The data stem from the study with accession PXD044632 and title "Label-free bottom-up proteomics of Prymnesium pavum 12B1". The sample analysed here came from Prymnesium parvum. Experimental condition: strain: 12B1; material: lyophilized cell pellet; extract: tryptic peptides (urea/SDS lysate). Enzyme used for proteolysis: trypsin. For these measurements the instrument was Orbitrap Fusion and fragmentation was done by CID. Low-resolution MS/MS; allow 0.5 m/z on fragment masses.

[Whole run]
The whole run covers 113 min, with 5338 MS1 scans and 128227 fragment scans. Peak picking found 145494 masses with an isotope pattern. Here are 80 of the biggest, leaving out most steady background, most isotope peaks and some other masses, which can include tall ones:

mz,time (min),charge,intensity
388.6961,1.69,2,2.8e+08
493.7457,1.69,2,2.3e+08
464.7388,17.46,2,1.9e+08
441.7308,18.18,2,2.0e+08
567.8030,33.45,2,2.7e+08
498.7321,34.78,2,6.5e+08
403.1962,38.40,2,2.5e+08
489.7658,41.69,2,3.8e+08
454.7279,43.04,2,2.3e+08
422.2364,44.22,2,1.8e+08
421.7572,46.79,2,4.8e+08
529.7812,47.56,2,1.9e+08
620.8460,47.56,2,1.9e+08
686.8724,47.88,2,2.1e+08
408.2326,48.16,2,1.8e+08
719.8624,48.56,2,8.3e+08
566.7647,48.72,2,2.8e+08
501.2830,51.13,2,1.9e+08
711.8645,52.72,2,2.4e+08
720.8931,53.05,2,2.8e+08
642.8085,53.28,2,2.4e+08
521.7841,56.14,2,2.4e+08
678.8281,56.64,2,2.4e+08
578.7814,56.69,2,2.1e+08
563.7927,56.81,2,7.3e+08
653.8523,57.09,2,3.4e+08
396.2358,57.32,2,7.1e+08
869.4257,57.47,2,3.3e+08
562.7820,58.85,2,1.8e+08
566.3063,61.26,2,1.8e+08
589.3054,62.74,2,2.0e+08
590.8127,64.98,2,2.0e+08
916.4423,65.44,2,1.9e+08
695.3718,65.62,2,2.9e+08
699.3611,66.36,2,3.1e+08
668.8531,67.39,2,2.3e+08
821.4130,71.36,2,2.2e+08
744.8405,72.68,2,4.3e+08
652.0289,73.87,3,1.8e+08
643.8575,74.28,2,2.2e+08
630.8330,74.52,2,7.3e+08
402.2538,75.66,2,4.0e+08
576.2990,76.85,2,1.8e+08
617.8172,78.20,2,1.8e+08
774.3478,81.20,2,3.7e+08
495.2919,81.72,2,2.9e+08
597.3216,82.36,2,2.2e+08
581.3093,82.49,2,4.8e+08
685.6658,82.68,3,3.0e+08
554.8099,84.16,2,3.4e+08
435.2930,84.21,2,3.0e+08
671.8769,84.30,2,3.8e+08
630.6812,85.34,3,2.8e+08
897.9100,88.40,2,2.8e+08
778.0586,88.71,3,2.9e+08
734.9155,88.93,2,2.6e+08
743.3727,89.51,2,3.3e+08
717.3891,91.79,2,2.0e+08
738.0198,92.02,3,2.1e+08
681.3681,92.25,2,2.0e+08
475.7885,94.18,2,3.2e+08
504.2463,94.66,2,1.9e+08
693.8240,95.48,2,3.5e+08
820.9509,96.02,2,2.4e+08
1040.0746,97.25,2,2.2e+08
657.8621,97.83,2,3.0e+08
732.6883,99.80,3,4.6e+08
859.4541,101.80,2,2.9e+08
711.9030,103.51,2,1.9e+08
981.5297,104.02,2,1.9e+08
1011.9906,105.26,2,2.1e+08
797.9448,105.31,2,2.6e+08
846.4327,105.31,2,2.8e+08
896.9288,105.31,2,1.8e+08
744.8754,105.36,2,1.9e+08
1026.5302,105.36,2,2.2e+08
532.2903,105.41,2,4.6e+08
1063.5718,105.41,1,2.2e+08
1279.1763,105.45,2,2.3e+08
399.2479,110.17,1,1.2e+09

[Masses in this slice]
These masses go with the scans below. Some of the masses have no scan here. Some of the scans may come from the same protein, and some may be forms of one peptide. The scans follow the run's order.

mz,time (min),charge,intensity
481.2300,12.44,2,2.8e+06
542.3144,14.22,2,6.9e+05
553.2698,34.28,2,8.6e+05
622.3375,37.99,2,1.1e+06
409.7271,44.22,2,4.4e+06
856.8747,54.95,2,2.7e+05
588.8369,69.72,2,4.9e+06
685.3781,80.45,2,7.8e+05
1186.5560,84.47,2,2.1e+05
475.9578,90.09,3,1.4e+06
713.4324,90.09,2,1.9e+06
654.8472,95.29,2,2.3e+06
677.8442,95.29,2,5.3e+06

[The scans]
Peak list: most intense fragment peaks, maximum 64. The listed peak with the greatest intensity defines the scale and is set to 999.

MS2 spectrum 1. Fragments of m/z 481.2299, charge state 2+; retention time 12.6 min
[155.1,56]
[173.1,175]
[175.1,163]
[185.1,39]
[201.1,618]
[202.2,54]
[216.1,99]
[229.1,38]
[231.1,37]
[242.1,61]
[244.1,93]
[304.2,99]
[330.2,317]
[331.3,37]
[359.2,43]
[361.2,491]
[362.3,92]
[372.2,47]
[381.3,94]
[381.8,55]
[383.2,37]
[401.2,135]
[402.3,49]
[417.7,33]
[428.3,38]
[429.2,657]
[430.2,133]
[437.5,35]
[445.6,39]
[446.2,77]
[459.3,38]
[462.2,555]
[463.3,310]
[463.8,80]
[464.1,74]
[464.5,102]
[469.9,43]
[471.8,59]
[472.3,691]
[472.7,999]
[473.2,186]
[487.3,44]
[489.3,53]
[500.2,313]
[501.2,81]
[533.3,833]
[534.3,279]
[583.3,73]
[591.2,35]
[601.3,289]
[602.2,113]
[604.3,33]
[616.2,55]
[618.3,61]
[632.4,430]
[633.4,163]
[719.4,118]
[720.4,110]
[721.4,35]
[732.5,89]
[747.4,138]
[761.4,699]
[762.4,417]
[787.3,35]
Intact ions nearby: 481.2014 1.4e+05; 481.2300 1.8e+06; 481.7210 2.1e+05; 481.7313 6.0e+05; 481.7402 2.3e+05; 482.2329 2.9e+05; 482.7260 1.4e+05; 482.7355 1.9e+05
Candidate: AEEVATGER
ID confidence: 0.99
Protein: Protein kinase domain-containing protein (AB1Y20_001754, A0AB34KEG3)
Ions assigned:
[155.1,56] <unassigned>
[173.1,175] <a2>
[175.1,163] <y1>
[185.1,39] <unassigned>
[201.1,618] <b2>
[202.2,54] <unassigned>
[216.1,99] <unassigned>
[229.1,38] <unassigned>
[231.1,37] <unassigned>
[242.1,61] <unassigned>
[244.1,93] <unassigned>
[304.2,99] <y2>
[330.2,317] <b3>
[331.3,37] <unassigned>
[359.2,43] <unassigned>
[361.2,491] <y3>
[362.3,92] <y3 isotope>
[372.2,47] <unassigned>
[381.3,94] <y7^2>
[381.8,55] <unassigned>
[383.2,37] <unassigned>
[401.2,135] <a4>
[402.3,49] <unassigned>
[417.7,33] <unassigned>
[428.3,38] <unassigned>
[429.2,657] <b4>
[430.2,133] <b4 isotope>
[437.5,35] <unassigned>
[445.6,39] <unassigned>
[446.2,77] <unassigned>
[459.3,38] <unassigned>
[462.2,555] <y4>
[463.3,310] <unassigned>
[463.8,80] <unassigned>
[464.1,74] <unassigned>
[464.5,102] <unassigned>
[469.9,43] <unassigned>
[471.8,59] <unassigned>
[472.3,691] <unassigned>
[472.7,999] <prec-H2O^2>
[473.2,186] <unassigned>
[487.3,44] <unassigned>
[489.3,53] <unassigned>
[500.2,313] <b5>
[501.2,81] <b5 isotope>
[533.3,833] <y5>
[534.3,279] <y5 isotope>
[583.3,73] <b6-H2O>
[591.2,35] <unassigned>
[601.3,289] <b6>
[602.2,113] <b6 isotope>
[604.3,33] <unassigned>
[616.2,55] <unassigned>
[618.3,61] <unassigned>
[632.4,430] <y6>
[633.4,163] <y6 isotope>
[719.4,118] <unassigned>
[720.4,110] <unassigned>
[721.4,35] <unassigned>
[732.5,89] <unassigned>
[747.4,138] <unassigned>
[761.4,699] <y7>
[762.4,417] <y7 isotope>
[787.3,35] <b8>

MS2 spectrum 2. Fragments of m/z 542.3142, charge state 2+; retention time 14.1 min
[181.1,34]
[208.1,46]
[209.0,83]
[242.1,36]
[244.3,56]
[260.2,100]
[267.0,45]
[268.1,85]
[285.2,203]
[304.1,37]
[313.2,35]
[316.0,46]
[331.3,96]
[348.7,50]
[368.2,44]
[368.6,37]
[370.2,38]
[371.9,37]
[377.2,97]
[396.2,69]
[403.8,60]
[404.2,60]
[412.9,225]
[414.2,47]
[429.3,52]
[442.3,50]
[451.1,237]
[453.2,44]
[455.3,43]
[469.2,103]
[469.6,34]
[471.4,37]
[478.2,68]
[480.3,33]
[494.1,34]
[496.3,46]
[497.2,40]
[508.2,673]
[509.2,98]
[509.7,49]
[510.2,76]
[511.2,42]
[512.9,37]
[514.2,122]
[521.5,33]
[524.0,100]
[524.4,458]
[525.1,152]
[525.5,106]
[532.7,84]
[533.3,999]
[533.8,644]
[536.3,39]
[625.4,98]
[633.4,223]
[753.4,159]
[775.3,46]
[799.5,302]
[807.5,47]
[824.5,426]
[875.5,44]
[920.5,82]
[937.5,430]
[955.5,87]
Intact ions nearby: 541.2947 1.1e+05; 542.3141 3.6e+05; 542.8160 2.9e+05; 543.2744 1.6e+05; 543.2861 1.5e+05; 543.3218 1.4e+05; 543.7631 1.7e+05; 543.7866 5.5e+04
Candidate: QRPTAAQALK
ID confidence: 0.99
Protein: Protein kinase domain-containing protein (AB1Y20_001754, A0AB34KEG3)
Ions assigned:
[181.1,34] <unassigned>
[208.1,46] <unassigned>
[209.0,83] <unassigned>
[242.1,36] <unassigned>
[244.3,56] <unassigned>
[260.2,100] <y2>
[267.0,45] <unassigned>
[268.1,85] <b2-NH3>
[285.2,203] <b2>
[304.1,37] <unassigned>
[313.2,35] <unassigned>
[316.0,46] <unassigned>
[331.3,96] <y3>
[348.7,50] <unassigned>
[368.2,44] <unassigned>
[368.6,37] <unassigned>
[370.2,38] <unassigned>
[371.9,37] <unassigned>
[377.2,97] <b7^2>
[396.2,69] <unassigned>
[403.8,60] <unassigned>
[404.2,60] <unassigned>
[412.9,225] <b8^2>
[414.2,47] <unassigned>
[429.3,52] <unassigned>
[442.3,50] <y4-NH3>
[451.1,237] <unassigned>
[453.2,44] <unassigned>
[455.3,43] <a4>
[469.2,103] <b9^2 or y9-H2O^2>
[469.6,34] <unassigned>
[471.4,37] <unassigned>
[478.2,68] <unassigned>
[480.3,33] <unassigned>
[494.1,34] <unassigned>
[496.3,46] <unassigned>
[497.2,40] <unassigned>
[508.2,673] <unassigned>
[509.2,98] <unassigned>
[509.7,49] <unassigned>
[510.2,76] <unassigned>
[511.2,42] <unassigned>
[512.9,37] <unassigned>
[514.2,122] <unassigned>
[521.5,33] <unassigned>
[524.0,100] <unassigned>
[524.4,458] <unassigned>
[525.1,152] <unassigned>
[525.5,106] <unassigned>
[532.7,84] <unassigned>
[533.3,999] <prec-H2O^2>
[533.8,644] <unassigned>
[536.3,39] <b5-H2O>
[625.4,98] <b6>
[633.4,223] <unassigned>
[753.4,159] <b7>
[775.3,46] <unassigned>
[799.5,302] <y8>
[807.5,47] <b8-NH3>
[824.5,426] <b8>
[875.5,44] <unassigned>
[920.5,82] <b9-NH3>
[937.5,430] <b9>
[955.5,87] <y9>

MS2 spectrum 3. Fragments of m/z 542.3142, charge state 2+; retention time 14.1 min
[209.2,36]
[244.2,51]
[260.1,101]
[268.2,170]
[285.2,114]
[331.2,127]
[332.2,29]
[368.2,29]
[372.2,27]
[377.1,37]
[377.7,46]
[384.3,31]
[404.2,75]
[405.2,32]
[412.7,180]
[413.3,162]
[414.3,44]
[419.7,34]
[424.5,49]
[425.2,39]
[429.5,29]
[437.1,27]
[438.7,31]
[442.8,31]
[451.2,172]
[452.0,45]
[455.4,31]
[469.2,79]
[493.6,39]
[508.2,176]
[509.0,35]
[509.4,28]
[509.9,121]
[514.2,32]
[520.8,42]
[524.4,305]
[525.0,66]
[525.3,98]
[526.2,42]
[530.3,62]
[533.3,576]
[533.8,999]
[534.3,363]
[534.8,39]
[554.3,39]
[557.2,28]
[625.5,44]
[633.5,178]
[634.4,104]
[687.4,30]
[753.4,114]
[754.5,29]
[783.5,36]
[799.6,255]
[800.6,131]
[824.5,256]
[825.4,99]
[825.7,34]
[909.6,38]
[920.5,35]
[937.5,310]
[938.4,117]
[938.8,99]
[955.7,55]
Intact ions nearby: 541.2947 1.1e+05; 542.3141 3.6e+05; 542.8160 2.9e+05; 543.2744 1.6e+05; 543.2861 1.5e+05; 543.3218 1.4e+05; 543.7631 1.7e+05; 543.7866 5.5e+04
The same precursor as scan 2 and at about the same time. Shared peaks include that scan's b6, b7, b8, b9, y2, y3, y8 and y9.
Candidate: QRPTAAQALK
ID confidence: 0.99
Protein: Protein kinase domain-containing protein (AB1Y20_001754, A0AB34KEG3)
Ions assigned:
[209.2,36] <unassigned>
[244.2,51] <unassigned>
[260.1,101] <y2>
[268.2,170] <b2-NH3>
[285.2,114] <b2>
[331.2,127] <y3>
[332.2,29] <unassigned>
[368.2,29] <unassigned>
[372.2,27] <unassigned>
[377.1,37] <unassigned>
[377.7,46] <unassigned>
[384.3,31] <unassigned>
[404.2,75] <unassigned>
[405.2,32] <unassigned>
[412.7,180] <unassigned>
[413.3,162] <unassigned>
[414.3,44] <unassigned>
[419.7,34] <unassigned>
[424.5,49] <unassigned>
[425.2,39] <unassigned>
[429.5,29] <unassigned>
[437.1,27] <unassigned>
[438.7,31] <unassigned>
[442.8,31] <unassigned>
[451.2,172] <unassigned>
[452.0,45] <unassigned>
[455.4,31] <unassigned>
[469.2,79] <unassigned>
[493.6,39] <unassigned>
[508.2,176] <unassigned>
[509.0,35] <unassigned>
[509.4,28] <unassigned>
[509.9,121] <unassigned>
[514.2,32] <unassigned>
[520.8,42] <unassigned>
[524.4,305] <unassigned>
[525.0,66] <unassigned>
[525.3,98] <unassigned>
[526.2,42] <unassigned>
[530.3,62] <y5>
[533.3,576] <unassigned>
[533.8,999] <prec-H2O^2>
[534.3,363] <unassigned>
[534.8,39] <unassigned>
[554.3,39] <b5>
[557.2,28] <unassigned>
[625.5,44] <b6>
[633.5,178] <unassigned>
[634.4,104] <unassigned>
[687.4,30] <unassigned>
[753.4,114] <b7>
[754.5,29] <b7 isotope>
[783.5,36] <unassigned>
[799.6,255] <y8>
[800.6,131] <y8 isotope>
[824.5,256] <b8>
[825.4,99] <b8 isotope>
[825.7,34] <unassigned>
[909.6,38] <a9>
[920.5,35] <b9-NH3>
[937.5,310] <b9>
[938.4,117] <b9 isotope>
[938.8,99] <unassigned>
[955.7,55] <y9>

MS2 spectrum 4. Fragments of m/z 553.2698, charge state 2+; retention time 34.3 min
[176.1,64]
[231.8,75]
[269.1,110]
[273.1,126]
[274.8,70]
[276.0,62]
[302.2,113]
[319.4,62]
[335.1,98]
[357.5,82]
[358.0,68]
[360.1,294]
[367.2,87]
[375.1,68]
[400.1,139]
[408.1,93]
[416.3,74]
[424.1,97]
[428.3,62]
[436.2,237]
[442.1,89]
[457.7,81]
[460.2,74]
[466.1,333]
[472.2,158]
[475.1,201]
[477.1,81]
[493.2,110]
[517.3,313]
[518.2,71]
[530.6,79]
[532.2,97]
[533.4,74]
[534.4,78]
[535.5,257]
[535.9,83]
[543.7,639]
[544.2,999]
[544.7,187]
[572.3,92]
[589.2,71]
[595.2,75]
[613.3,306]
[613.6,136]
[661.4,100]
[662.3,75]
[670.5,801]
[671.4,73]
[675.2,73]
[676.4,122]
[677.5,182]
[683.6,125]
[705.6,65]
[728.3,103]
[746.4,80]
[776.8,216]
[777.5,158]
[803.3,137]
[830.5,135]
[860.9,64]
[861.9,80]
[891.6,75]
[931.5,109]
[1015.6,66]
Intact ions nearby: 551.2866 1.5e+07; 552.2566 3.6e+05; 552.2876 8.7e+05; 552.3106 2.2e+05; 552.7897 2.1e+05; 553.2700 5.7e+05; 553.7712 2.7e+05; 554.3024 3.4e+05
Candidate: SSGGFGGPVGQR
ID confidence: 0.99
Protein: Mechanosensitive ion channel protein (AB1Y20_006045, A0AB34J1K2)
Ions assigned:
[176.1,64] <unassigned>
[231.8,75] <unassigned>
[269.1,110] <unassigned>
[273.1,126] <unassigned>
[274.8,70] <unassigned>
[276.0,62] <unassigned>
[302.2,113] <unassigned>
[319.4,62] <unassigned>
[335.1,98] <unassigned>
[357.5,82] <unassigned>
[358.0,68] <unassigned>
[360.1,294] <y3>
[367.2,87] <unassigned>
[375.1,68] <unassigned>
[400.1,139] <unassigned>
[408.1,93] <a5>
[416.3,74] <unassigned>
[424.1,97] <unassigned>
[428.3,62] <unassigned>
[436.2,237] <b5>
[442.1,89] <y4-NH3>
[457.7,81] <unassigned>
[460.2,74] <unassigned>
[466.1,333] <y10^2>
[472.2,158] <unassigned>
[475.1,201] <b6-H2O>
[477.1,81] <unassigned>
[493.2,110] <b6>
[517.3,313] <unassigned>
[518.2,71] <unassigned>
[530.6,79] <unassigned>
[532.2,97] <b7-H2O>
[533.4,74] <unassigned>
[534.4,78] <unassigned>
[535.5,257] <unassigned>
[535.9,83] <unassigned>
[543.7,639] <unassigned>
[544.2,999] <prec-H2O^2>
[544.7,187] <unassigned>
[572.3,92] <unassigned>
[589.2,71] <unassigned>
[595.2,75] <y6-H2O>
[613.3,306] <y6>
[613.6,136] <unassigned>
[661.4,100] <unassigned>
[662.3,75] <unassigned>
[670.5,801] <y7>
[671.4,73] <y7 isotope>
[675.2,73] <unassigned>
[676.4,122] <unassigned>
[677.5,182] <unassigned>
[683.6,125] <unassigned>
[705.6,65] <unassigned>
[728.3,103] <b9-H2O>
[746.4,80] <b9>
[776.8,216] <unassigned>
[777.5,158] <unassigned>
[803.3,137] <b10>
[830.5,135] <unassigned>
[860.9,64] <unassigned>
[861.9,80] <unassigned>
[891.6,75] <unassigned>
[931.5,109] <y10 or b11>
[1015.6,66] <unassigned>

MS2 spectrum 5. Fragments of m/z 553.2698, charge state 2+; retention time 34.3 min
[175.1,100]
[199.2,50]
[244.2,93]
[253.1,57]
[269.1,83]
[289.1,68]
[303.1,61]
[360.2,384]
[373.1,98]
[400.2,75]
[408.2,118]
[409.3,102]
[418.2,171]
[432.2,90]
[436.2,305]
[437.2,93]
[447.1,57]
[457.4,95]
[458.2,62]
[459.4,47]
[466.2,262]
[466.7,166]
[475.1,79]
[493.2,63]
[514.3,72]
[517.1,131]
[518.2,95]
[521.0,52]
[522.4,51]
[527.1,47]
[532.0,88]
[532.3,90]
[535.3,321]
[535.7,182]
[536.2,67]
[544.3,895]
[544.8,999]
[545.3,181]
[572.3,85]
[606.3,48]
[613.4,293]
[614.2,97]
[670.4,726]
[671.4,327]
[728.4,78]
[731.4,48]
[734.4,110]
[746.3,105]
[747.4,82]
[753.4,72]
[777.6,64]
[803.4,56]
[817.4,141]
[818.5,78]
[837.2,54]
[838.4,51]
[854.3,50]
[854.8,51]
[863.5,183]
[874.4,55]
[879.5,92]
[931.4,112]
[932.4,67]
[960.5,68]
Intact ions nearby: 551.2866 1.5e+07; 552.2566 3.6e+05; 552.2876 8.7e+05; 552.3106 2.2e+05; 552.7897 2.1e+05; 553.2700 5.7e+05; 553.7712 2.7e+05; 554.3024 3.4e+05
The same precursor as scan 4 and at about the same time. Shared peaks include that scan's b5, b6, b9, b10, y3, y6, y7 and y10^2.
Candidate: SSGGFGGPVGQR
ID confidence: 0.99
Protein: Mechanosensitive ion channel protein (AB1Y20_006045, A0AB34J1K2)
Ions assigned:
[175.1,100] <b2 or y1>
[199.2,50] <unassigned>
[244.2,93] <unassigned>
[253.1,57] <unassigned>
[269.1,83] <unassigned>
[289.1,68] <b4>
[303.1,61] <y2>
[360.2,384] <y3>
[373.1,98] <unassigned>
[400.2,75] <unassigned>
[408.2,118] <a5>
[409.3,102] <unassigned>
[418.2,171] <b5-H2O>
[432.2,90] <unassigned>
[436.2,305] <b5>
[437.2,93] <b5 isotope>
[447.1,57] <unassigned>
[457.4,95] <unassigned>
[458.2,62] <unassigned>
[459.4,47] <unassigned>
[466.2,262] <y10^2>
[466.7,166] <unassigned>
[475.1,79] <b6-H2O>
[493.2,63] <b6>
[514.3,72] <unassigned>
[517.1,131] <unassigned>
[518.2,95] <unassigned>
[521.0,52] <unassigned>
[522.4,51] <unassigned>
[527.1,47] <unassigned>
[532.0,88] <unassigned>
[532.3,90] <unassigned>
[535.3,321] <unassigned>
[535.7,182] <unassigned>
[536.2,67] <unassigned>
[544.3,895] <prec-H2O^2>
[544.8,999] <unassigned>
[545.3,181] <unassigned>
[572.3,85] <unassigned>
[606.3,48] <unassigned>
[613.4,293] <y6>
[614.2,97] <unassigned>
[670.4,726] <y7>
[671.4,327] <y7 isotope>
[728.4,78] <b9-H2O>
[731.4,48] <unassigned>
[734.4,110] <unassigned>
[746.3,105] <b9>
[747.4,82] <unassigned>
[753.4,72] <unassigned>
[777.6,64] <unassigned>
[803.4,56] <b10>
[817.4,141] <y8>
[818.5,78] <y8 isotope>
[837.2,54] <unassigned>
[838.4,51] <unassigned>
[854.3,50] <unassigned>
[854.8,51] <unassigned>
[863.5,183] <unassigned>
[874.4,55] <y9>
[879.5,92] <unassigned>
[931.4,112] <y10 or b11>
[932.4,67] <unassigned>
[960.5,68] <unassigned>

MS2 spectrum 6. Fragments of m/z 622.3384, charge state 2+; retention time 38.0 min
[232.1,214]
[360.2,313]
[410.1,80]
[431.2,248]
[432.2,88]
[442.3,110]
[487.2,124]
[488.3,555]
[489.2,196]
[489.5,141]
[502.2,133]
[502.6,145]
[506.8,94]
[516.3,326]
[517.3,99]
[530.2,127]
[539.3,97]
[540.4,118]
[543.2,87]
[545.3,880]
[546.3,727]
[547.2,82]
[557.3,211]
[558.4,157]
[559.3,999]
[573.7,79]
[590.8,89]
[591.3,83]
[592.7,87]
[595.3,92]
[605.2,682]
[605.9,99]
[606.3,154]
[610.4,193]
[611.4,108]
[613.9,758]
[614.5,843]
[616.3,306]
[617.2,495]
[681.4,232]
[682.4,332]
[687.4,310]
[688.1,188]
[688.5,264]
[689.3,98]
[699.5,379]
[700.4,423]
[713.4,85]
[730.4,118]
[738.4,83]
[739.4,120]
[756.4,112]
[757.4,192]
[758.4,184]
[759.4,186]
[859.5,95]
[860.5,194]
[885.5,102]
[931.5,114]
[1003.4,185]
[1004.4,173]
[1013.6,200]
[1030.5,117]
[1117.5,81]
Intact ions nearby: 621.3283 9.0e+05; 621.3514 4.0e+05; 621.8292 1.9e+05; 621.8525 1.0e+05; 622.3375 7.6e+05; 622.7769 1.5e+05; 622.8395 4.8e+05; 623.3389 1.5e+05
Candidate: TLVATAAAGGAQGR
ID confidence: 0.99
Protein: Methionine synthase reductase (AB1Y20_018845, A0AB34JTM8)
Ions assigned:
[232.1,214] <y2>
[360.2,313] <y3>
[410.1,80] <unassigned>
[431.2,248] <y4>
[432.2,88] <y4 isotope>
[442.3,110] <unassigned>
[487.2,124] <unassigned>
[488.3,555] <y5>
[489.2,196] <y5 isotope>
[489.5,141] <unassigned>
[502.2,133] <unassigned>
[502.6,145] <unassigned>
[506.8,94] <unassigned>
[516.3,326] <unassigned>
[517.3,99] <unassigned>
[530.2,127] <unassigned>
[539.3,97] <b6-H2O>
[540.4,118] <unassigned>
[543.2,87] <unassigned>
[545.3,880] <y6>
[546.3,727] <unassigned>
[547.2,82] <unassigned>
[557.3,211] <b6>
[558.4,157] <unassigned>
[559.3,999] <unassigned>
[573.7,79] <unassigned>
[590.8,89] <unassigned>
[591.3,83] <unassigned>
[592.7,87] <unassigned>
[595.3,92] <unassigned>
[605.2,682] <unassigned>
[605.9,99] <unassigned>
[606.3,154] <unassigned>
[610.4,193] <b7-H2O>
[611.4,108] <unassigned>
[613.9,758] <unassigned>
[614.5,843] <unassigned>
[616.3,306] <y7>
[617.2,495] <unassigned>
[681.4,232] <b8-H2O>
[682.4,332] <unassigned>
[687.4,310] <y8>
[688.1,188] <unassigned>
[688.5,264] <unassigned>
[689.3,98] <unassigned>
[699.5,379] <b8>
[700.4,423] <unassigned>
[713.4,85] <unassigned>
[730.4,118] <unassigned>
[738.4,83] <b9-H2O>
[739.4,120] <unassigned>
[756.4,112] <b9>
[757.4,192] <unassigned>
[758.4,184] <y9>
[759.4,186] <unassigned>
[859.5,95] <y10>
[860.5,194] <unassigned>
[885.5,102] <unassigned>
[931.5,114] <unassigned>
[1003.4,185] <unassigned>
[1004.4,173] <unassigned>
[1013.6,200] <unassigned>
[1030.5,117] <unassigned>
[1117.5,81] <unassigned>

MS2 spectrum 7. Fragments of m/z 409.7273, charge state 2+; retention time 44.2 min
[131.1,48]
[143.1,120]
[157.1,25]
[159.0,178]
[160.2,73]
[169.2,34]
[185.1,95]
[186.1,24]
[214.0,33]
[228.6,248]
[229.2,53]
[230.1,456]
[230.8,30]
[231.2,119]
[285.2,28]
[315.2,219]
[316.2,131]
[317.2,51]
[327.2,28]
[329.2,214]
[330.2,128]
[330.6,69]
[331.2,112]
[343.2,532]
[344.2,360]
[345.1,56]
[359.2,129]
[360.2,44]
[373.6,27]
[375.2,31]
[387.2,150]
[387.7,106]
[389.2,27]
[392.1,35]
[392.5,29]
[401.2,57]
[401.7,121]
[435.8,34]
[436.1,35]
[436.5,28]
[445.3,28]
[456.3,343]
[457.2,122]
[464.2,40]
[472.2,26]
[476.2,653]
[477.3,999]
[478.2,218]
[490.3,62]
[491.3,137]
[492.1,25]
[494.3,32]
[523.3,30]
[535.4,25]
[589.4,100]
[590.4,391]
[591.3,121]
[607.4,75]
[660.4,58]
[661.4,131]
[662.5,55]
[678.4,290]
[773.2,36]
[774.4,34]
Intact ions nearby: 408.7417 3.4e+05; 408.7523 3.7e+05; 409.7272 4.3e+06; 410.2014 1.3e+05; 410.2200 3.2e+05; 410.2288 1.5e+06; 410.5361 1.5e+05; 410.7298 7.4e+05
Candidate: TGAIFPGR
ID confidence: 0.99
Protein: Protein kinase domain-containing protein (AB1Y20_001754, A0AB34KEG3)
Ions assigned:
[131.1,48] <a2>
[143.1,120] <unassigned>
[157.1,25] <y1-H2O>
[159.0,178] <b2>
[160.2,73] <unassigned>
[169.2,34] <unassigned>
[185.1,95] <unassigned>
[186.1,24] <unassigned>
[214.0,33] <unassigned>
[228.6,248] <unassigned>
[229.2,53] <unassigned>
[230.1,456] <b3>
[230.8,30] <unassigned>
[231.2,119] <unassigned>
[285.2,28] <unassigned>
[315.2,219] <a4>
[316.2,131] <unassigned>
[317.2,51] <unassigned>
[327.2,28] <unassigned>
[329.2,214] <y3>
[330.2,128] <unassigned>
[330.6,69] <unassigned>
[331.2,112] <unassigned>
[343.2,532] <b4>
[344.2,360] <unassigned>
[345.1,56] <unassigned>
[359.2,129] <y7^2>
[360.2,44] <unassigned>
[373.6,27] <unassigned>
[375.2,31] <unassigned>
[387.2,150] <unassigned>
[387.7,106] <unassigned>
[389.2,27] <unassigned>
[392.1,35] <unassigned>
[392.5,29] <unassigned>
[401.2,57] <unassigned>
[401.7,121] <unassigned>
[435.8,34] <unassigned>
[436.1,35] <unassigned>
[436.5,28] <unassigned>
[445.3,28] <unassigned>
[456.3,343] <unassigned>
[457.2,122] <unassigned>
[464.2,40] <unassigned>
[472.2,26] <b5-H2O>
[476.2,653] <y4>
[477.3,999] <unassigned>
[478.2,218] <unassigned>
[490.3,62] <b5>
[491.3,137] <unassigned>
[492.1,25] <unassigned>
[494.3,32] <unassigned>
[523.3,30] <unassigned>
[535.4,25] <unassigned>
[589.4,100] <y5>
[590.4,391] <unassigned>
[591.3,121] <unassigned>
[607.4,75] <unassigned>
[660.4,58] <y6>
[661.4,131] <unassigned>
[662.5,55] <unassigned>
[678.4,290] <unassigned>
[773.2,36] <unassigned>
[774.4,34] <unassigned>

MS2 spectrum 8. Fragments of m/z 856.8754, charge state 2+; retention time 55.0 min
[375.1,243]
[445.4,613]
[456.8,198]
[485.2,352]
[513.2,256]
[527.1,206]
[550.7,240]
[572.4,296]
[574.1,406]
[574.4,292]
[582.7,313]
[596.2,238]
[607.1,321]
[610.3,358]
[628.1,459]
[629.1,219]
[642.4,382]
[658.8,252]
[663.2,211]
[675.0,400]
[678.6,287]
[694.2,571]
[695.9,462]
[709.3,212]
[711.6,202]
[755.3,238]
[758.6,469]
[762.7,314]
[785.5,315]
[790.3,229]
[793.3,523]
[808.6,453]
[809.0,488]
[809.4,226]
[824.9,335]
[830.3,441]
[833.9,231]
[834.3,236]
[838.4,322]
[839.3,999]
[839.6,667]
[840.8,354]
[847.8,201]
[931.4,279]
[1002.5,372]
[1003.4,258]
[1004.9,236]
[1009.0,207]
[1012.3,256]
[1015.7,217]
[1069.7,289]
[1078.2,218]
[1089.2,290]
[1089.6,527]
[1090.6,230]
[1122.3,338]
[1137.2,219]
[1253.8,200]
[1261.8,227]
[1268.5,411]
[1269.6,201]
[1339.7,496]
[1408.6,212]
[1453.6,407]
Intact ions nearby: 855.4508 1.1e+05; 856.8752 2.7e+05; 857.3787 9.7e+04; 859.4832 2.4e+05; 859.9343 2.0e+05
Candidate: VC[Carbamidomethyl]NSYSAEEVEAQAR
ID confidence: 0.99
Protein: Aminoglycoside phosphotransferase domain-containing protein (AB1Y20_002121, A0AB34J719)
Ions assigned:
[375.1,243] <unassigned>
[445.4,613] <y4>
[456.8,198] <unassigned>
[485.2,352] <unassigned>
[513.2,256] <unassigned>
[527.1,206] <unassigned>
[550.7,240] <unassigned>
[572.4,296] <unassigned>
[574.1,406] <y5>
[574.4,292] <unassigned>
[582.7,313] <unassigned>
[596.2,238] <a5>
[607.1,321] <unassigned>
[610.3,358] <unassigned>
[628.1,459] <unassigned>
[629.1,219] <unassigned>
[642.4,382] <unassigned>
[658.8,252] <unassigned>
[663.2,211] <unassigned>
[675.0,400] <unassigned>
[678.6,287] <unassigned>
[694.2,571] <b6-NH3>
[695.9,462] <unassigned>
[709.3,212] <unassigned>
[711.6,202] <unassigned>
[755.3,238] <unassigned>
[758.6,469] <unassigned>
[762.7,314] <unassigned>
[785.5,315] <unassigned>
[790.3,229] <unassigned>
[793.3,523] <unassigned>
[808.6,453] <unassigned>
[809.0,488] <unassigned>
[809.4,226] <unassigned>
[824.9,335] <unassigned>
[830.3,441] <unassigned>
[833.9,231] <unassigned>
[834.3,236] <unassigned>
[838.4,322] <unassigned>
[839.3,999] <unassigned>
[839.6,667] <unassigned>
[840.8,354] <unassigned>
[847.8,201] <prec-H2O^2>
[931.4,279] <y8>
[1002.5,372] <y9>
[1003.4,258] <y9 isotope>
[1004.9,236] <unassigned>
[1009.0,207] <unassigned>
[1012.3,256] <unassigned>
[1015.7,217] <unassigned>
[1069.7,289] <unassigned>
[1078.2,218] <unassigned>
[1089.2,290] <unassigned>
[1089.6,527] <y10>
[1090.6,230] <y10 isotope>
[1122.3,338] <unassigned>
[1137.2,219] <unassigned>
[1253.8,200] <unassigned>
[1261.8,227] <unassigned>
[1268.5,411] <b11>
[1269.6,201] <b11 isotope>
[1339.7,496] <y12>
[1408.6,212] <unassigned>
[1453.6,407] <y13>

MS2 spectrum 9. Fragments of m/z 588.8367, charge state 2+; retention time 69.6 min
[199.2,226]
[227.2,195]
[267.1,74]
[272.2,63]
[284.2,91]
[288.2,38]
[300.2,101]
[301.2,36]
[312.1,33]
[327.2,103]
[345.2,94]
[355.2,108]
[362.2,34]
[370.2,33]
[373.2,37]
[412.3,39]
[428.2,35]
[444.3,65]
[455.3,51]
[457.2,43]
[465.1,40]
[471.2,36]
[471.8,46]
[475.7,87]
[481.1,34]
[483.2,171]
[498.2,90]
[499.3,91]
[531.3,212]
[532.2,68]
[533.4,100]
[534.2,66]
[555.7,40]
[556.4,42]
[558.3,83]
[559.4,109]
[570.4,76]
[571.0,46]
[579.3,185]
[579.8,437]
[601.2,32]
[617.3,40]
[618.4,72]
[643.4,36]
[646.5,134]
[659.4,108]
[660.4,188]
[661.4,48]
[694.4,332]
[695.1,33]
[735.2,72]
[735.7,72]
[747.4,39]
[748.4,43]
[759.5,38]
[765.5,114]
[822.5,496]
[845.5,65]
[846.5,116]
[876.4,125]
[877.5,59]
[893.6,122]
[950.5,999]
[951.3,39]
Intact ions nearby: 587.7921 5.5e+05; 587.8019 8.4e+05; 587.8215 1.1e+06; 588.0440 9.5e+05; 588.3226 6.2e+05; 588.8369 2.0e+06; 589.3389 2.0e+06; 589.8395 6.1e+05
Candidate: LIGAGAYSVVAR
ID confidence: 0.99
Protein: Protein kinase domain-containing protein (AB1Y20_001754, A0AB34KEG3)
Ions assigned:
[199.2,226] <a2>
[227.2,195] <b2>
[267.1,74] <unassigned>
[272.2,63] <unassigned>
[284.2,91] <b3>
[288.2,38] <unassigned>
[300.2,101] <unassigned>
[301.2,36] <unassigned>
[312.1,33] <unassigned>
[327.2,103] <y3-H2O or a4>
[345.2,94] <y3>
[355.2,108] <b4>
[362.2,34] <unassigned>
[370.2,33] <unassigned>
[373.2,37] <unassigned>
[412.3,39] <b5>
[428.2,35] <unassigned>
[444.3,65] <y4>
[455.3,51] <a6>
[457.2,43] <unassigned>
[465.1,40] <unassigned>
[471.2,36] <unassigned>
[471.8,46] <unassigned>
[475.7,87] <y10^2>
[481.1,34] <unassigned>
[483.2,171] <b6>
[498.2,90] <unassigned>
[499.3,91] <unassigned>
[531.3,212] <y5>
[532.2,68] <y5 isotope>
[533.4,100] <unassigned>
[534.2,66] <unassigned>
[555.7,40] <unassigned>
[556.4,42] <unassigned>
[558.3,83] <unassigned>
[559.4,109] <unassigned>
[570.4,76] <unassigned>
[571.0,46] <unassigned>
[579.3,185] <unassigned>
[579.8,437] <prec-H2O^2>
[601.2,32] <unassigned>
[617.3,40] <unassigned>
[618.4,72] <a7>
[643.4,36] <unassigned>
[646.5,134] <b7>
[659.4,108] <unassigned>
[660.4,188] <unassigned>
[661.4,48] <unassigned>
[694.4,332] <y6>
[695.1,33] <unassigned>
[735.2,72] <unassigned>
[735.7,72] <unassigned>
[747.4,39] <y7-H2O>
[748.4,43] <y7-NH3>
[759.5,38] <unassigned>
[765.5,114] <y7>
[822.5,496] <y8>
[845.5,65] <unassigned>
[846.5,116] <unassigned>
[876.4,125] <y9-NH3>
[877.5,59] <y9-NH3 isotope>
[893.6,122] <y9>
[950.5,999] <y10>
[951.3,39] <unassigned>

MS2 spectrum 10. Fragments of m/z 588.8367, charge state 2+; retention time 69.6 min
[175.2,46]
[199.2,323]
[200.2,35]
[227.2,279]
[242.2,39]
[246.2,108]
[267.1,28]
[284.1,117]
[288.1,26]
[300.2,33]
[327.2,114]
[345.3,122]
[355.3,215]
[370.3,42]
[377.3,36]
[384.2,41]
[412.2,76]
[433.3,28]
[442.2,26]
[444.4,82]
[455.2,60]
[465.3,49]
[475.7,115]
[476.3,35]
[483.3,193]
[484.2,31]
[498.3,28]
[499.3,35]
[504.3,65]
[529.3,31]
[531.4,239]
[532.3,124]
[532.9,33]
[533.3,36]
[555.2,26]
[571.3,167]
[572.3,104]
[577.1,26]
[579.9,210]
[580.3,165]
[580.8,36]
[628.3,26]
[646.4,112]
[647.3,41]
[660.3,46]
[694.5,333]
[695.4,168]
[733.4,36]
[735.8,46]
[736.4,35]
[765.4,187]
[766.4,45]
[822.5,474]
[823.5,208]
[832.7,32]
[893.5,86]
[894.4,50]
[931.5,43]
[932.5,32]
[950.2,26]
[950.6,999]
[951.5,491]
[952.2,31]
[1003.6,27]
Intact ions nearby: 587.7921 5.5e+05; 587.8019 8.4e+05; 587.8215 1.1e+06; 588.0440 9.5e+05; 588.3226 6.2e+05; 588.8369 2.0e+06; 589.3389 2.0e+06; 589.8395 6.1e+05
The same precursor as scan 9 and at about the same time. The peaks in common include scan 9's y4, y5, y6, y7, y8, y9, y10 and y10^2.
Candidate: LIGAGAYSVVAR
ID confidence: 0.99
Protein: Protein kinase domain-containing protein (AB1Y20_001754, A0AB34KEG3)
Ions assigned:
[175.2,46] <y1>
[199.2,323] <a2>
[200.2,35] <unassigned>
[227.2,279] <b2>
[242.2,39] <unassigned>
[246.2,108] <y2>
[267.1,28] <unassigned>
[284.1,117] <b3>
[288.1,26] <unassigned>
[300.2,33] <unassigned>
[327.2,114] <a4 or y3-H2O>
[345.3,122] <y3>
[355.3,215] <b4>
[370.3,42] <unassigned>
[377.3,36] <unassigned>
[384.2,41] <a5>
[412.2,76] <b5>
[433.3,28] <unassigned>
[442.2,26] <unassigned>
[444.4,82] <y4>
[455.2,60] <unassigned>
[465.3,49] <b6-H2O>
[475.7,115] <y10^2>
[476.3,35] <unassigned>
[483.3,193] <b6>
[484.2,31] <b6 isotope>
[498.3,28] <unassigned>
[499.3,35] <unassigned>
[504.3,65] <unassigned>
[529.3,31] <unassigned>
[531.4,239] <y5>
[532.3,124] <unassigned>
[532.9,33] <unassigned>
[533.3,36] <unassigned>
[555.2,26] <unassigned>
[571.3,167] <unassigned>
[572.3,104] <unassigned>
[577.1,26] <unassigned>
[579.9,210] <prec-H2O^2>
[580.3,165] <unassigned>
[580.8,36] <unassigned>
[628.3,26] <b7-H2O>
[646.4,112] <b7>
[647.3,41] <b7 isotope>
[660.3,46] <unassigned>
[694.5,333] <y6>
[695.4,168] <y6 isotope>
[733.4,36] <b8>
[735.8,46] <unassigned>
[736.4,35] <unassigned>
[765.4,187] <y7>
[766.4,45] <y7 isotope>
[822.5,474] <y8>
[823.5,208] <y8 isotope>
[832.7,32] <unassigned>
[893.5,86] <y9>
[894.4,50] <y9 isotope>
[931.5,43] <b10>
[932.5,32] <unassigned>
[950.2,26] <unassigned>
[950.6,999] <y10>
[951.5,491] <y10 isotope>
[952.2,31] <unassigned>
[1003.6,27] <unassigned>

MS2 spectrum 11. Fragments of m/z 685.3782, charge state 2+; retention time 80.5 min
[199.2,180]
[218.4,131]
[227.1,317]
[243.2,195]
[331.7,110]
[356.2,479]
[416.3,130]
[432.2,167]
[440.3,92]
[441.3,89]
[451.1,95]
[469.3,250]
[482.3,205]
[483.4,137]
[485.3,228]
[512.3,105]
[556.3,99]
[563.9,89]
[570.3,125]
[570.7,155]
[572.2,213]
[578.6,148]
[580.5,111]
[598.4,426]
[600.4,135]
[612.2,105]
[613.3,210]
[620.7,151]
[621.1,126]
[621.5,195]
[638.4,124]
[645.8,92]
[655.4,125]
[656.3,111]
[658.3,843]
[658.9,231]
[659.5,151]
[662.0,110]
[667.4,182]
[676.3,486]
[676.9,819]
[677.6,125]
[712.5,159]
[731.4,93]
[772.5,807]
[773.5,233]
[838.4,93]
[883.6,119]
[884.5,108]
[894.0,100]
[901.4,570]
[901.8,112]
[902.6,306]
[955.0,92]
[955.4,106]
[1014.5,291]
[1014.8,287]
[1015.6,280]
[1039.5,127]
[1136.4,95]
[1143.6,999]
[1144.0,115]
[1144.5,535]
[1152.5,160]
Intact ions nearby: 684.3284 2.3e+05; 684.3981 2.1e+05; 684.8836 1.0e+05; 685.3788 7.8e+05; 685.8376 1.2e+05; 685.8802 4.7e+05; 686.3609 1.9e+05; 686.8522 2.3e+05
Candidate: ILELENPETIAK
ID confidence: 0.99
Protein: Aminoglycoside phosphotransferase domain-containing protein (AB1Y20_002121, A0AB34J719)
Ions assigned:
[199.2,180] <a2>
[218.4,131] <unassigned>
[227.1,317] <b2>
[243.2,195] <unassigned>
[331.7,110] <unassigned>
[356.2,479] <b3>
[416.3,130] <unassigned>
[432.2,167] <y4>
[440.3,92] <unassigned>
[441.3,89] <unassigned>
[451.1,95] <unassigned>
[469.3,250] <b4>
[482.3,205] <unassigned>
[483.4,137] <unassigned>
[485.3,228] <unassigned>
[512.3,105] <unassigned>
[556.3,99] <unassigned>
[563.9,89] <unassigned>
[570.3,125] <a5>
[570.7,155] <unassigned>
[572.2,213] <unassigned>
[578.6,148] <unassigned>
[580.5,111] <unassigned>
[598.4,426] <b5>
[600.4,135] <unassigned>
[612.2,105] <unassigned>
[613.3,210] <unassigned>
[620.7,151] <unassigned>
[621.1,126] <unassigned>
[621.5,195] <unassigned>
[638.4,124] <unassigned>
[645.8,92] <unassigned>
[655.4,125] <unassigned>
[656.3,111] <unassigned>
[658.3,843] <y6>
[658.9,231] <unassigned>
[659.5,151] <unassigned>
[662.0,110] <unassigned>
[667.4,182] <unassigned>
[676.3,486] <prec-H2O^2>
[676.9,819] <unassigned>
[677.6,125] <unassigned>
[712.5,159] <b6>
[731.4,93] <unassigned>
[772.5,807] <y7>
[773.5,233] <y7 isotope>
[838.4,93] <unassigned>
[883.6,119] <unassigned>
[884.5,108] <unassigned>
[894.0,100] <unassigned>
[901.4,570] <y8>
[901.8,112] <unassigned>
[902.6,306] <unassigned>
[955.0,92] <unassigned>
[955.4,106] <unassigned>
[1014.5,291] <y9>
[1014.8,287] <unassigned>
[1015.6,280] <unassigned>
[1039.5,127] <b9>
[1136.4,95] <unassigned>
[1143.6,999] <y10>
[1144.0,115] <unassigned>
[1144.5,535] <unassigned>
[1152.5,160] <b10>

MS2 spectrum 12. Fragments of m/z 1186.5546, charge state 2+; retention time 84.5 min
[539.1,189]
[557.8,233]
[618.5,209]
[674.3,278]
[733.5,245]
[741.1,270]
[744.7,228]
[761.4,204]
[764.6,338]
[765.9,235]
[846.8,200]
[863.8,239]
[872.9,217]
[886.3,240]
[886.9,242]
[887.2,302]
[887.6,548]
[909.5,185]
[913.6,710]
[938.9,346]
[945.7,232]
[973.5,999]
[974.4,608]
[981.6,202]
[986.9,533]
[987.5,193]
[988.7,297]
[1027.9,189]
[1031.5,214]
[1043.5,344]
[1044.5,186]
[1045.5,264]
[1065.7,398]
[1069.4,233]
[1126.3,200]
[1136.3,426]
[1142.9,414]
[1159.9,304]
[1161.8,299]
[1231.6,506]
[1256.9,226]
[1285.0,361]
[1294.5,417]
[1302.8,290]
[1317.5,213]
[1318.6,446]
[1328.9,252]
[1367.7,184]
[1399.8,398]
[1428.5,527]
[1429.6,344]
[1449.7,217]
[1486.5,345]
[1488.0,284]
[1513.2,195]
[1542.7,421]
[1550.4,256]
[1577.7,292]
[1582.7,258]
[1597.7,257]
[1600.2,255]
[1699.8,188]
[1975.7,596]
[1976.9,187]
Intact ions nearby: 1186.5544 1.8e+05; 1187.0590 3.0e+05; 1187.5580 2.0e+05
Candidate: VLGQPTQAEMSWASPDGQNEVK
ID confidence: 0.90
Protein: Protein kinase domain-containing protein (AB1Y20_001754, A0AB34KEG3)
Ions assigned:
[539.1,189] <unassigned>
[557.8,233] <unassigned>
[618.5,209] <unassigned>
[674.3,278] <y6>
[733.5,245] <unassigned>
[741.1,270] <unassigned>
[744.7,228] <unassigned>
[761.4,204] <unassigned>
[764.6,338] <unassigned>
[765.9,235] <unassigned>
[846.8,200] <unassigned>
[863.8,239] <unassigned>
[872.9,217] <unassigned>
[886.3,240] <y8>
[886.9,242] <unassigned>
[887.2,302] <unassigned>
[887.6,548] <unassigned>
[909.5,185] <unassigned>
[913.6,710] <unassigned>
[938.9,346] <unassigned>
[945.7,232] <unassigned>
[973.5,999] <y9>
[974.4,608] <y9 isotope>
[981.6,202] <unassigned>
[986.9,533] <unassigned>
[987.5,193] <unassigned>
[988.7,297] <unassigned>
[1027.9,189] <unassigned>
[1031.5,214] <unassigned>
[1043.5,344] <unassigned>
[1044.5,186] <unassigned>
[1045.5,264] <unassigned>
[1065.7,398] <unassigned>
[1069.4,233] <unassigned>
[1126.3,200] <unassigned>
[1136.3,426] <unassigned>
[1142.9,414] <b11>
[1159.9,304] <unassigned>
[1161.8,299] <unassigned>
[1231.6,506] <unassigned>
[1256.9,226] <unassigned>
[1285.0,361] <unassigned>
[1294.5,417] <unassigned>
[1302.8,290] <unassigned>
[1317.5,213] <y12>
[1318.6,446] <unassigned>
[1328.9,252] <b12>
[1367.7,184] <unassigned>
[1399.8,398] <b13>
[1428.5,527] <unassigned>
[1429.6,344] <unassigned>
[1449.7,217] <unassigned>
[1486.5,345] <unassigned>
[1488.0,284] <unassigned>
[1513.2,195] <unassigned>
[1542.7,421] <unassigned>
[1550.4,256] <unassigned>
[1577.7,292] <y14>
[1582.7,258] <unassigned>
[1597.7,257] <unassigned>
[1600.2,255] <unassigned>
[1699.8,188] <unassigned>
[1975.7,596] <unassigned>
[1976.9,187] <unassigned>

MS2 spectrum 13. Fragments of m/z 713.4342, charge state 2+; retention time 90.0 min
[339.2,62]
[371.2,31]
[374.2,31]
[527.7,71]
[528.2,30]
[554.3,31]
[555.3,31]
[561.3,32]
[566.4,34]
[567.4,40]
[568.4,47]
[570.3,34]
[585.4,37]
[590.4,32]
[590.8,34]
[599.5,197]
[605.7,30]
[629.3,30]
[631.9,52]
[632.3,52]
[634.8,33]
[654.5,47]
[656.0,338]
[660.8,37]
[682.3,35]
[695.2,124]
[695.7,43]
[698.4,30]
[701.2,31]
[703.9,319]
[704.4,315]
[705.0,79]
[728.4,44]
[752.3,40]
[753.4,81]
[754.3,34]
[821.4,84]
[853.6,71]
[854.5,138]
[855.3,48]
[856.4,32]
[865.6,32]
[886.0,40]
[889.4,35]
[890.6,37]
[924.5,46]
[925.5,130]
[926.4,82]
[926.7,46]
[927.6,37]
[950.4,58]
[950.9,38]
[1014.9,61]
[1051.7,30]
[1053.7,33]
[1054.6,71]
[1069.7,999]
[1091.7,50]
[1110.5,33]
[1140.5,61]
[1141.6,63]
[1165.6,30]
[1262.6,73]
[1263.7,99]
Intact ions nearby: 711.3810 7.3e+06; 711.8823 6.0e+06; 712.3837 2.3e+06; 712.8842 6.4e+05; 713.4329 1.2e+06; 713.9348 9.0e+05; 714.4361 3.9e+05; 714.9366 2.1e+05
Candidate: DLKPANILLLTSK
ID confidence: 0.99
Protein: Protein kinase domain-containing protein (AB1Y20_001754, A0AB34KEG3)
Ions assigned:
[339.2,62] <b3-H2O>
[371.2,31] <unassigned>
[374.2,31] <unassigned>
[527.7,71] <unassigned>
[528.2,30] <unassigned>
[554.3,31] <unassigned>
[555.3,31] <unassigned>
[561.3,32] <y5>
[566.4,34] <unassigned>
[567.4,40] <unassigned>
[568.4,47] <unassigned>
[570.3,34] <unassigned>
[585.4,37] <unassigned>
[590.4,32] <unassigned>
[590.8,34] <unassigned>
[599.5,197] <y11^2>
[605.7,30] <unassigned>
[629.3,30] <unassigned>
[631.9,52] <unassigned>
[632.3,52] <unassigned>
[634.8,33] <unassigned>
[654.5,47] <unassigned>
[656.0,338] <y12^2>
[660.8,37] <unassigned>
[682.3,35] <unassigned>
[695.2,124] <unassigned>
[695.7,43] <unassigned>
[698.4,30] <unassigned>
[701.2,31] <unassigned>
[703.9,319] <unassigned>
[704.4,315] <prec-H2O^2>
[705.0,79] <unassigned>
[728.4,44] <unassigned>
[752.3,40] <b7>
[753.4,81] <unassigned>
[754.3,34] <unassigned>
[821.4,84] <unassigned>
[853.6,71] <unassigned>
[854.5,138] <unassigned>
[855.3,48] <unassigned>
[856.4,32] <unassigned>
[865.6,32] <b8>
[886.0,40] <unassigned>
[889.4,35] <unassigned>
[890.6,37] <unassigned>
[924.5,46] <unassigned>
[925.5,130] <unassigned>
[926.4,82] <unassigned>
[926.7,46] <unassigned>
[927.6,37] <unassigned>
[950.4,58] <unassigned>
[950.9,38] <unassigned>
[1014.9,61] <unassigned>
[1051.7,30] <y10-H2O>
[1053.7,33] <unassigned>
[1054.6,71] <unassigned>
[1069.7,999] <y10>
[1091.7,50] <b10>
[1110.5,33] <unassigned>
[1140.5,61] <unassigned>
[1141.6,63] <unassigned>
[1165.6,30] <unassigned>
[1262.6,73] <unassigned>
[1263.7,99] <unassigned>

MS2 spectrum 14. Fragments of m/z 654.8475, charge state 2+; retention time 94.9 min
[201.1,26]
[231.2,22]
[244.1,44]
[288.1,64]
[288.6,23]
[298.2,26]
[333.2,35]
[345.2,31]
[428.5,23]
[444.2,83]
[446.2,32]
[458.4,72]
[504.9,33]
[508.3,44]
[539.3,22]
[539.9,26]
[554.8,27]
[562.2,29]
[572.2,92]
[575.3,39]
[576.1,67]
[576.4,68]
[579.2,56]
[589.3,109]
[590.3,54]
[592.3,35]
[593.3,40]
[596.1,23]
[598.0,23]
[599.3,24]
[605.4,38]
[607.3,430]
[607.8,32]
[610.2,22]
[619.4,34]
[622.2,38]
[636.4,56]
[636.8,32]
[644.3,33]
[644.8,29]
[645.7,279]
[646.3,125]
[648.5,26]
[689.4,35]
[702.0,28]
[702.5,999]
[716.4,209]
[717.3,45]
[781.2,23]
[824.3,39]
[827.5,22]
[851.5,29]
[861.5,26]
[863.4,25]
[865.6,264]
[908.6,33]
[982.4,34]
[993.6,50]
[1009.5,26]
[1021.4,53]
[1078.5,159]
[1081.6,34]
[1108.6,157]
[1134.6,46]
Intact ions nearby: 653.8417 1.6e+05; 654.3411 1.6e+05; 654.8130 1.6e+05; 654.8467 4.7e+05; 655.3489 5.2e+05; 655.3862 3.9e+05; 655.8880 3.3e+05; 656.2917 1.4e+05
Candidate: VTDQYPFGLLR
ID confidence: 0.99
Protein: Protein kinase domain-containing protein (AB1Y20_001754, A0AB34KEG3)
Ions assigned:
[201.1,26] <b2>
[231.2,22] <unassigned>
[244.1,44] <unassigned>
[288.1,64] <unassigned>
[288.6,23] <unassigned>
[298.2,26] <b3-H2O>
[333.2,35] <unassigned>
[345.2,31] <unassigned>
[428.5,23] <unassigned>
[444.2,83] <b4>
[446.2,32] <unassigned>
[458.4,72] <y4>
[504.9,33] <unassigned>
[508.3,44] <unassigned>
[539.3,22] <unassigned>
[539.9,26] <unassigned>
[554.8,27] <y9^2>
[562.2,29] <unassigned>
[572.2,92] <unassigned>
[575.3,39] <unassigned>
[576.1,67] <unassigned>
[576.4,68] <unassigned>
[579.2,56] <unassigned>
[589.3,109] <b5-H2O>
[590.3,54] <unassigned>
[592.3,35] <unassigned>
[593.3,40] <unassigned>
[596.1,23] <unassigned>
[598.0,23] <unassigned>
[599.3,24] <unassigned>
[605.4,38] <unassigned>
[607.3,430] <b5>
[607.8,32] <unassigned>
[610.2,22] <unassigned>
[619.4,34] <unassigned>
[622.2,38] <unassigned>
[636.4,56] <unassigned>
[636.8,32] <unassigned>
[644.3,33] <unassigned>
[644.8,29] <unassigned>
[645.7,279] <prec-H2O^2>
[646.3,125] <unassigned>
[648.5,26] <unassigned>
[689.4,35] <unassigned>
[702.0,28] <unassigned>
[702.5,999] <y6>
[716.4,209] <unassigned>
[717.3,45] <unassigned>
[781.2,23] <unassigned>
[824.3,39] <unassigned>
[827.5,22] <unassigned>
[851.5,29] <b7>
[861.5,26] <unassigned>
[863.4,25] <unassigned>
[865.6,264] <y7>
[908.6,33] <b8>
[982.4,34] <unassigned>
[993.6,50] <y8>
[1009.5,26] <unassigned>
[1021.4,53] <unassigned>
[1078.5,159] <unassigned>
[1081.6,34] <unassigned>
[1108.6,157] <y9>
[1134.6,46] <b10>

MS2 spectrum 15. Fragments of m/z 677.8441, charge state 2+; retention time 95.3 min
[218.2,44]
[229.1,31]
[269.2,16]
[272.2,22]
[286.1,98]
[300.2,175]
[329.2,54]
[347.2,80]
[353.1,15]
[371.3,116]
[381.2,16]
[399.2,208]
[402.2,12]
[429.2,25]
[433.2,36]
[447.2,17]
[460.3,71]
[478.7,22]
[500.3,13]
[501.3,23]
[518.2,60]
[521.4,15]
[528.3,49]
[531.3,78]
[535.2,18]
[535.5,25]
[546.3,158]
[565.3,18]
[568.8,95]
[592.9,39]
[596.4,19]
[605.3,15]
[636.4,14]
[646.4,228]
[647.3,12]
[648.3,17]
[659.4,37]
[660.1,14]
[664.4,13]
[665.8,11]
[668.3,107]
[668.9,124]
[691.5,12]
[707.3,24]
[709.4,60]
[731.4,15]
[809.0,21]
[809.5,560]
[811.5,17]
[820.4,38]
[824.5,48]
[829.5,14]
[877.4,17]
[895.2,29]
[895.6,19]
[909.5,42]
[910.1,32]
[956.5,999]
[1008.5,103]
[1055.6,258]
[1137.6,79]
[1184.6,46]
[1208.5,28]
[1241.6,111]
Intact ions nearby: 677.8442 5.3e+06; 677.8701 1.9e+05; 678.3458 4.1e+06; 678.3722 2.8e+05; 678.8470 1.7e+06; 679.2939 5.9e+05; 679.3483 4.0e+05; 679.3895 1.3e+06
Candidate: IGEVFYDALEAK
ID confidence: 0.99
Protein: Protein kinase domain-containing protein (AB1Y20_001754, A0AB34KEG3)
Ions assigned:
[218.2,44] <y2>
[229.1,31] <unassigned>
[269.2,16] <unassigned>
[272.2,22] <a3>
[286.1,98] <unassigned>
[300.2,175] <b3>
[329.2,54] <y3-H2O>
[347.2,80] <y3>
[353.1,15] <unassigned>
[371.3,116] <a4>
[381.2,16] <unassigned>
[399.2,208] <b4>
[402.2,12] <unassigned>
[429.2,25] <unassigned>
[433.2,36] <unassigned>
[447.2,17] <unassigned>
[460.3,71] <y4>
[478.7,22] <y8^2>
[500.3,13] <unassigned>
[501.3,23] <unassigned>
[518.2,60] <a5>
[521.4,15] <unassigned>
[528.3,49] <unassigned>
[531.3,78] <y5>
[535.2,18] <unassigned>
[535.5,25] <unassigned>
[546.3,158] <b5>
[565.3,18] <unassigned>
[568.8,95] <unassigned>
[592.9,39] <y10^2>
[596.4,19] <unassigned>
[605.3,15] <unassigned>
[636.4,14] <unassigned>
[646.4,228] <y6>
[647.3,12] <y6 isotope>
[648.3,17] <unassigned>
[659.4,37] <unassigned>
[660.1,14] <unassigned>
[664.4,13] <unassigned>
[665.8,11] <unassigned>
[668.3,107] <unassigned>
[668.9,124] <prec-H2O^2>
[691.5,12] <unassigned>
[707.3,24] <unassigned>
[709.4,60] <b6>
[731.4,15] <unassigned>
[809.0,21] <unassigned>
[809.5,560] <y7>
[811.5,17] <unassigned>
[820.4,38] <unassigned>
[824.5,48] <b7>
[829.5,14] <unassigned>
[877.4,17] <unassigned>
[895.2,29] <unassigned>
[895.6,19] <unassigned>
[909.5,42] <unassigned>
[910.1,32] <unassigned>
[956.5,999] <y8>
[1008.5,103] <b9>
[1055.6,258] <y9>
[1137.6,79] <b10>
[1184.6,46] <y10>
[1208.5,28] <b11>
[1241.6,111] <y11>

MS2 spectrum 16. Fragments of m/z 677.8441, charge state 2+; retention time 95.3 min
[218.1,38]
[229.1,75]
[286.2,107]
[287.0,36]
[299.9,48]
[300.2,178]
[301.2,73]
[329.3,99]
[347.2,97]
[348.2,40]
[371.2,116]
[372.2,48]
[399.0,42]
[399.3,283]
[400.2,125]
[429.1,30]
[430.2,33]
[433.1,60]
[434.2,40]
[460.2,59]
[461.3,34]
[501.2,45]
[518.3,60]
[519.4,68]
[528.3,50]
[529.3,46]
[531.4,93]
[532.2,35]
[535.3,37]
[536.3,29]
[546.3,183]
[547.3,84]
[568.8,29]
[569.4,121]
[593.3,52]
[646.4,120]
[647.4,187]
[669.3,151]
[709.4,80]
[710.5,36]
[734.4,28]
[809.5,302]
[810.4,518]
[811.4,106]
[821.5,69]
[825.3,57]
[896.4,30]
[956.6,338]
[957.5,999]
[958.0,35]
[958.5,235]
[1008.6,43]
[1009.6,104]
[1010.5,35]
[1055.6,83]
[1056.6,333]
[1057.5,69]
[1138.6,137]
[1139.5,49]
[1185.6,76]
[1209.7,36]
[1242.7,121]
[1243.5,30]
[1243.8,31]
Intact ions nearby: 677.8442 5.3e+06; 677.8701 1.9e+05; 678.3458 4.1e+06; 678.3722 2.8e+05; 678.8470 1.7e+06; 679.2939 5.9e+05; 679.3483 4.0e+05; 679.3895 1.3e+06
The same precursor as scan 15 and at about the same time. Shared peaks include that scan's b9, y2, y3, y5, y6, y7, y8 and y9.
Candidate: IGEVFYDALEAK
ID confidence: 0.99
Protein: Protein kinase domain-containing protein (AB1Y20_001754, A0AB34KEG3)
Ions assigned:
[218.1,38] <y2>
[229.1,75] <unassigned>
[286.2,107] <unassigned>
[287.0,36] <unassigned>
[299.9,48] <unassigned>
[300.2,178] <b3>
[301.2,73] <unassigned>
[329.3,99] <y3-H2O>
[347.2,97] <y3>
[348.2,40] <unassigned>
[371.2,116] <a4>
[372.2,48] <unassigned>
[399.0,42] <unassigned>
[399.3,283] <b4>
[400.2,125] <unassigned>
[429.1,30] <unassigned>
[430.2,33] <unassigned>
[433.1,60] <unassigned>
[434.2,40] <unassigned>
[460.2,59] <unassigned>
[461.3,34] <unassigned>
[501.2,45] <unassigned>
[518.3,60] <a5>
[519.4,68] <unassigned>
[528.3,50] <unassigned>
[529.3,46] <unassigned>
[531.4,93] <y5>
[532.2,35] <unassigned>
[535.3,37] <unassigned>
[536.3,29] <unassigned>
[546.3,183] <b5>
[547.3,84] <b5 isotope>
[568.8,29] <unassigned>
[569.4,121] <unassigned>
[593.3,52] <unassigned>
[646.4,120] <y6>
[647.4,187] <unassigned>
[669.3,151] <unassigned>
[709.4,80] <b6>
[710.5,36] <b6 isotope>
[734.4,28] <unassigned>
[809.5,302] <y7>
[810.4,518] <unassigned>
[811.4,106] <unassigned>
[821.5,69] <unassigned>
[825.3,57] <unassigned>
[896.4,30] <unassigned>
[956.6,338] <y8>
[957.5,999] <unassigned>
[958.0,35] <unassigned>
[958.5,235] <unassigned>
[1008.6,43] <b9>
[1009.6,104] <unassigned>
[1010.5,35] <unassigned>
[1055.6,83] <y9>
[1056.6,333] <unassigned>
[1057.5,69] <unassigned>
[1138.6,137] <unassigned>
[1139.5,49] <unassigned>
[1185.6,76] <unassigned>
[1209.7,36] <unassigned>
[1242.7,121] <unassigned>
[1243.5,30] <unassigned>
[1243.8,31] <unassigned>

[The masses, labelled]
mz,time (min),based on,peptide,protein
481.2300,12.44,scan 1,AEEVATGER,Protein kinase domain-containing protein (A0AB34KEG3)
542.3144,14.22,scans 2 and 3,QRPTAAQALK,Protein kinase domain-containing protein (A0AB34KEG3)
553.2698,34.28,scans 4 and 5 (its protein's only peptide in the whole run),SSGGFGGPVGQR,Mechanosensitive ion channel protein (A0AB34J1K2) (rests on one peptide)
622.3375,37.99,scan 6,TLVATAAAGGAQGR,Methionine synthase reductase (A0AB34JTM8)
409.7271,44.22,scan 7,TGAIFPGR,Protein kinase domain-containing protein (A0AB34KEG3)
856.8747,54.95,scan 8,VC[Carbamidomethyl]NSYSAEEVEAQAR,Aminoglycoside phosphotransferase domain-containing protein (A0AB34J719)
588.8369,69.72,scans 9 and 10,LIGAGAYSVVAR,Protein kinase domain-containing protein (A0AB34KEG3)
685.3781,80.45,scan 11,ILELENPETIAK,Aminoglycoside phosphotransferase domain-containing protein (A0AB34J719)
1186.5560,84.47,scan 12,VLGQPTQAEMSWASPDGQNEVK,Protein kinase domain-containing protein (A0AB34KEG3)
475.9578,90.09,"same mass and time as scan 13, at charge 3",DLKPANILLLTSK,Protein kinase domain-containing protein (A0AB34KEG3)
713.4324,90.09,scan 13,DLKPANILLLTSK,Protein kinase domain-containing protein (A0AB34KEG3)
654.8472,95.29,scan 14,VTDQYPFGLLR,Protein kinase domain-containing protein (A0AB34KEG3)
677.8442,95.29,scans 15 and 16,IGEVFYDALEAK,Protein kinase domain-containing protein (A0AB34KEG3)

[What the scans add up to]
- Scans 1, 2, 3, 7, 9, 10, 12, 13, 14, 15 and 16: 8 peptides of Protein kinase domain-containing protein (AB1Y20_001754, A0AB34KEG3). These scans cover residues 29-49, 55-66, 150-173, 273-280, 306-327 and 374-383 of its 449 residues.
- Scans 8 and 11: 2 peptides of Aminoglycoside phosphotransferase domain-containing protein (AB1Y20_002121, A0AB34J719). These scans cover residues 58-72 and 330-341 of its 349 residues.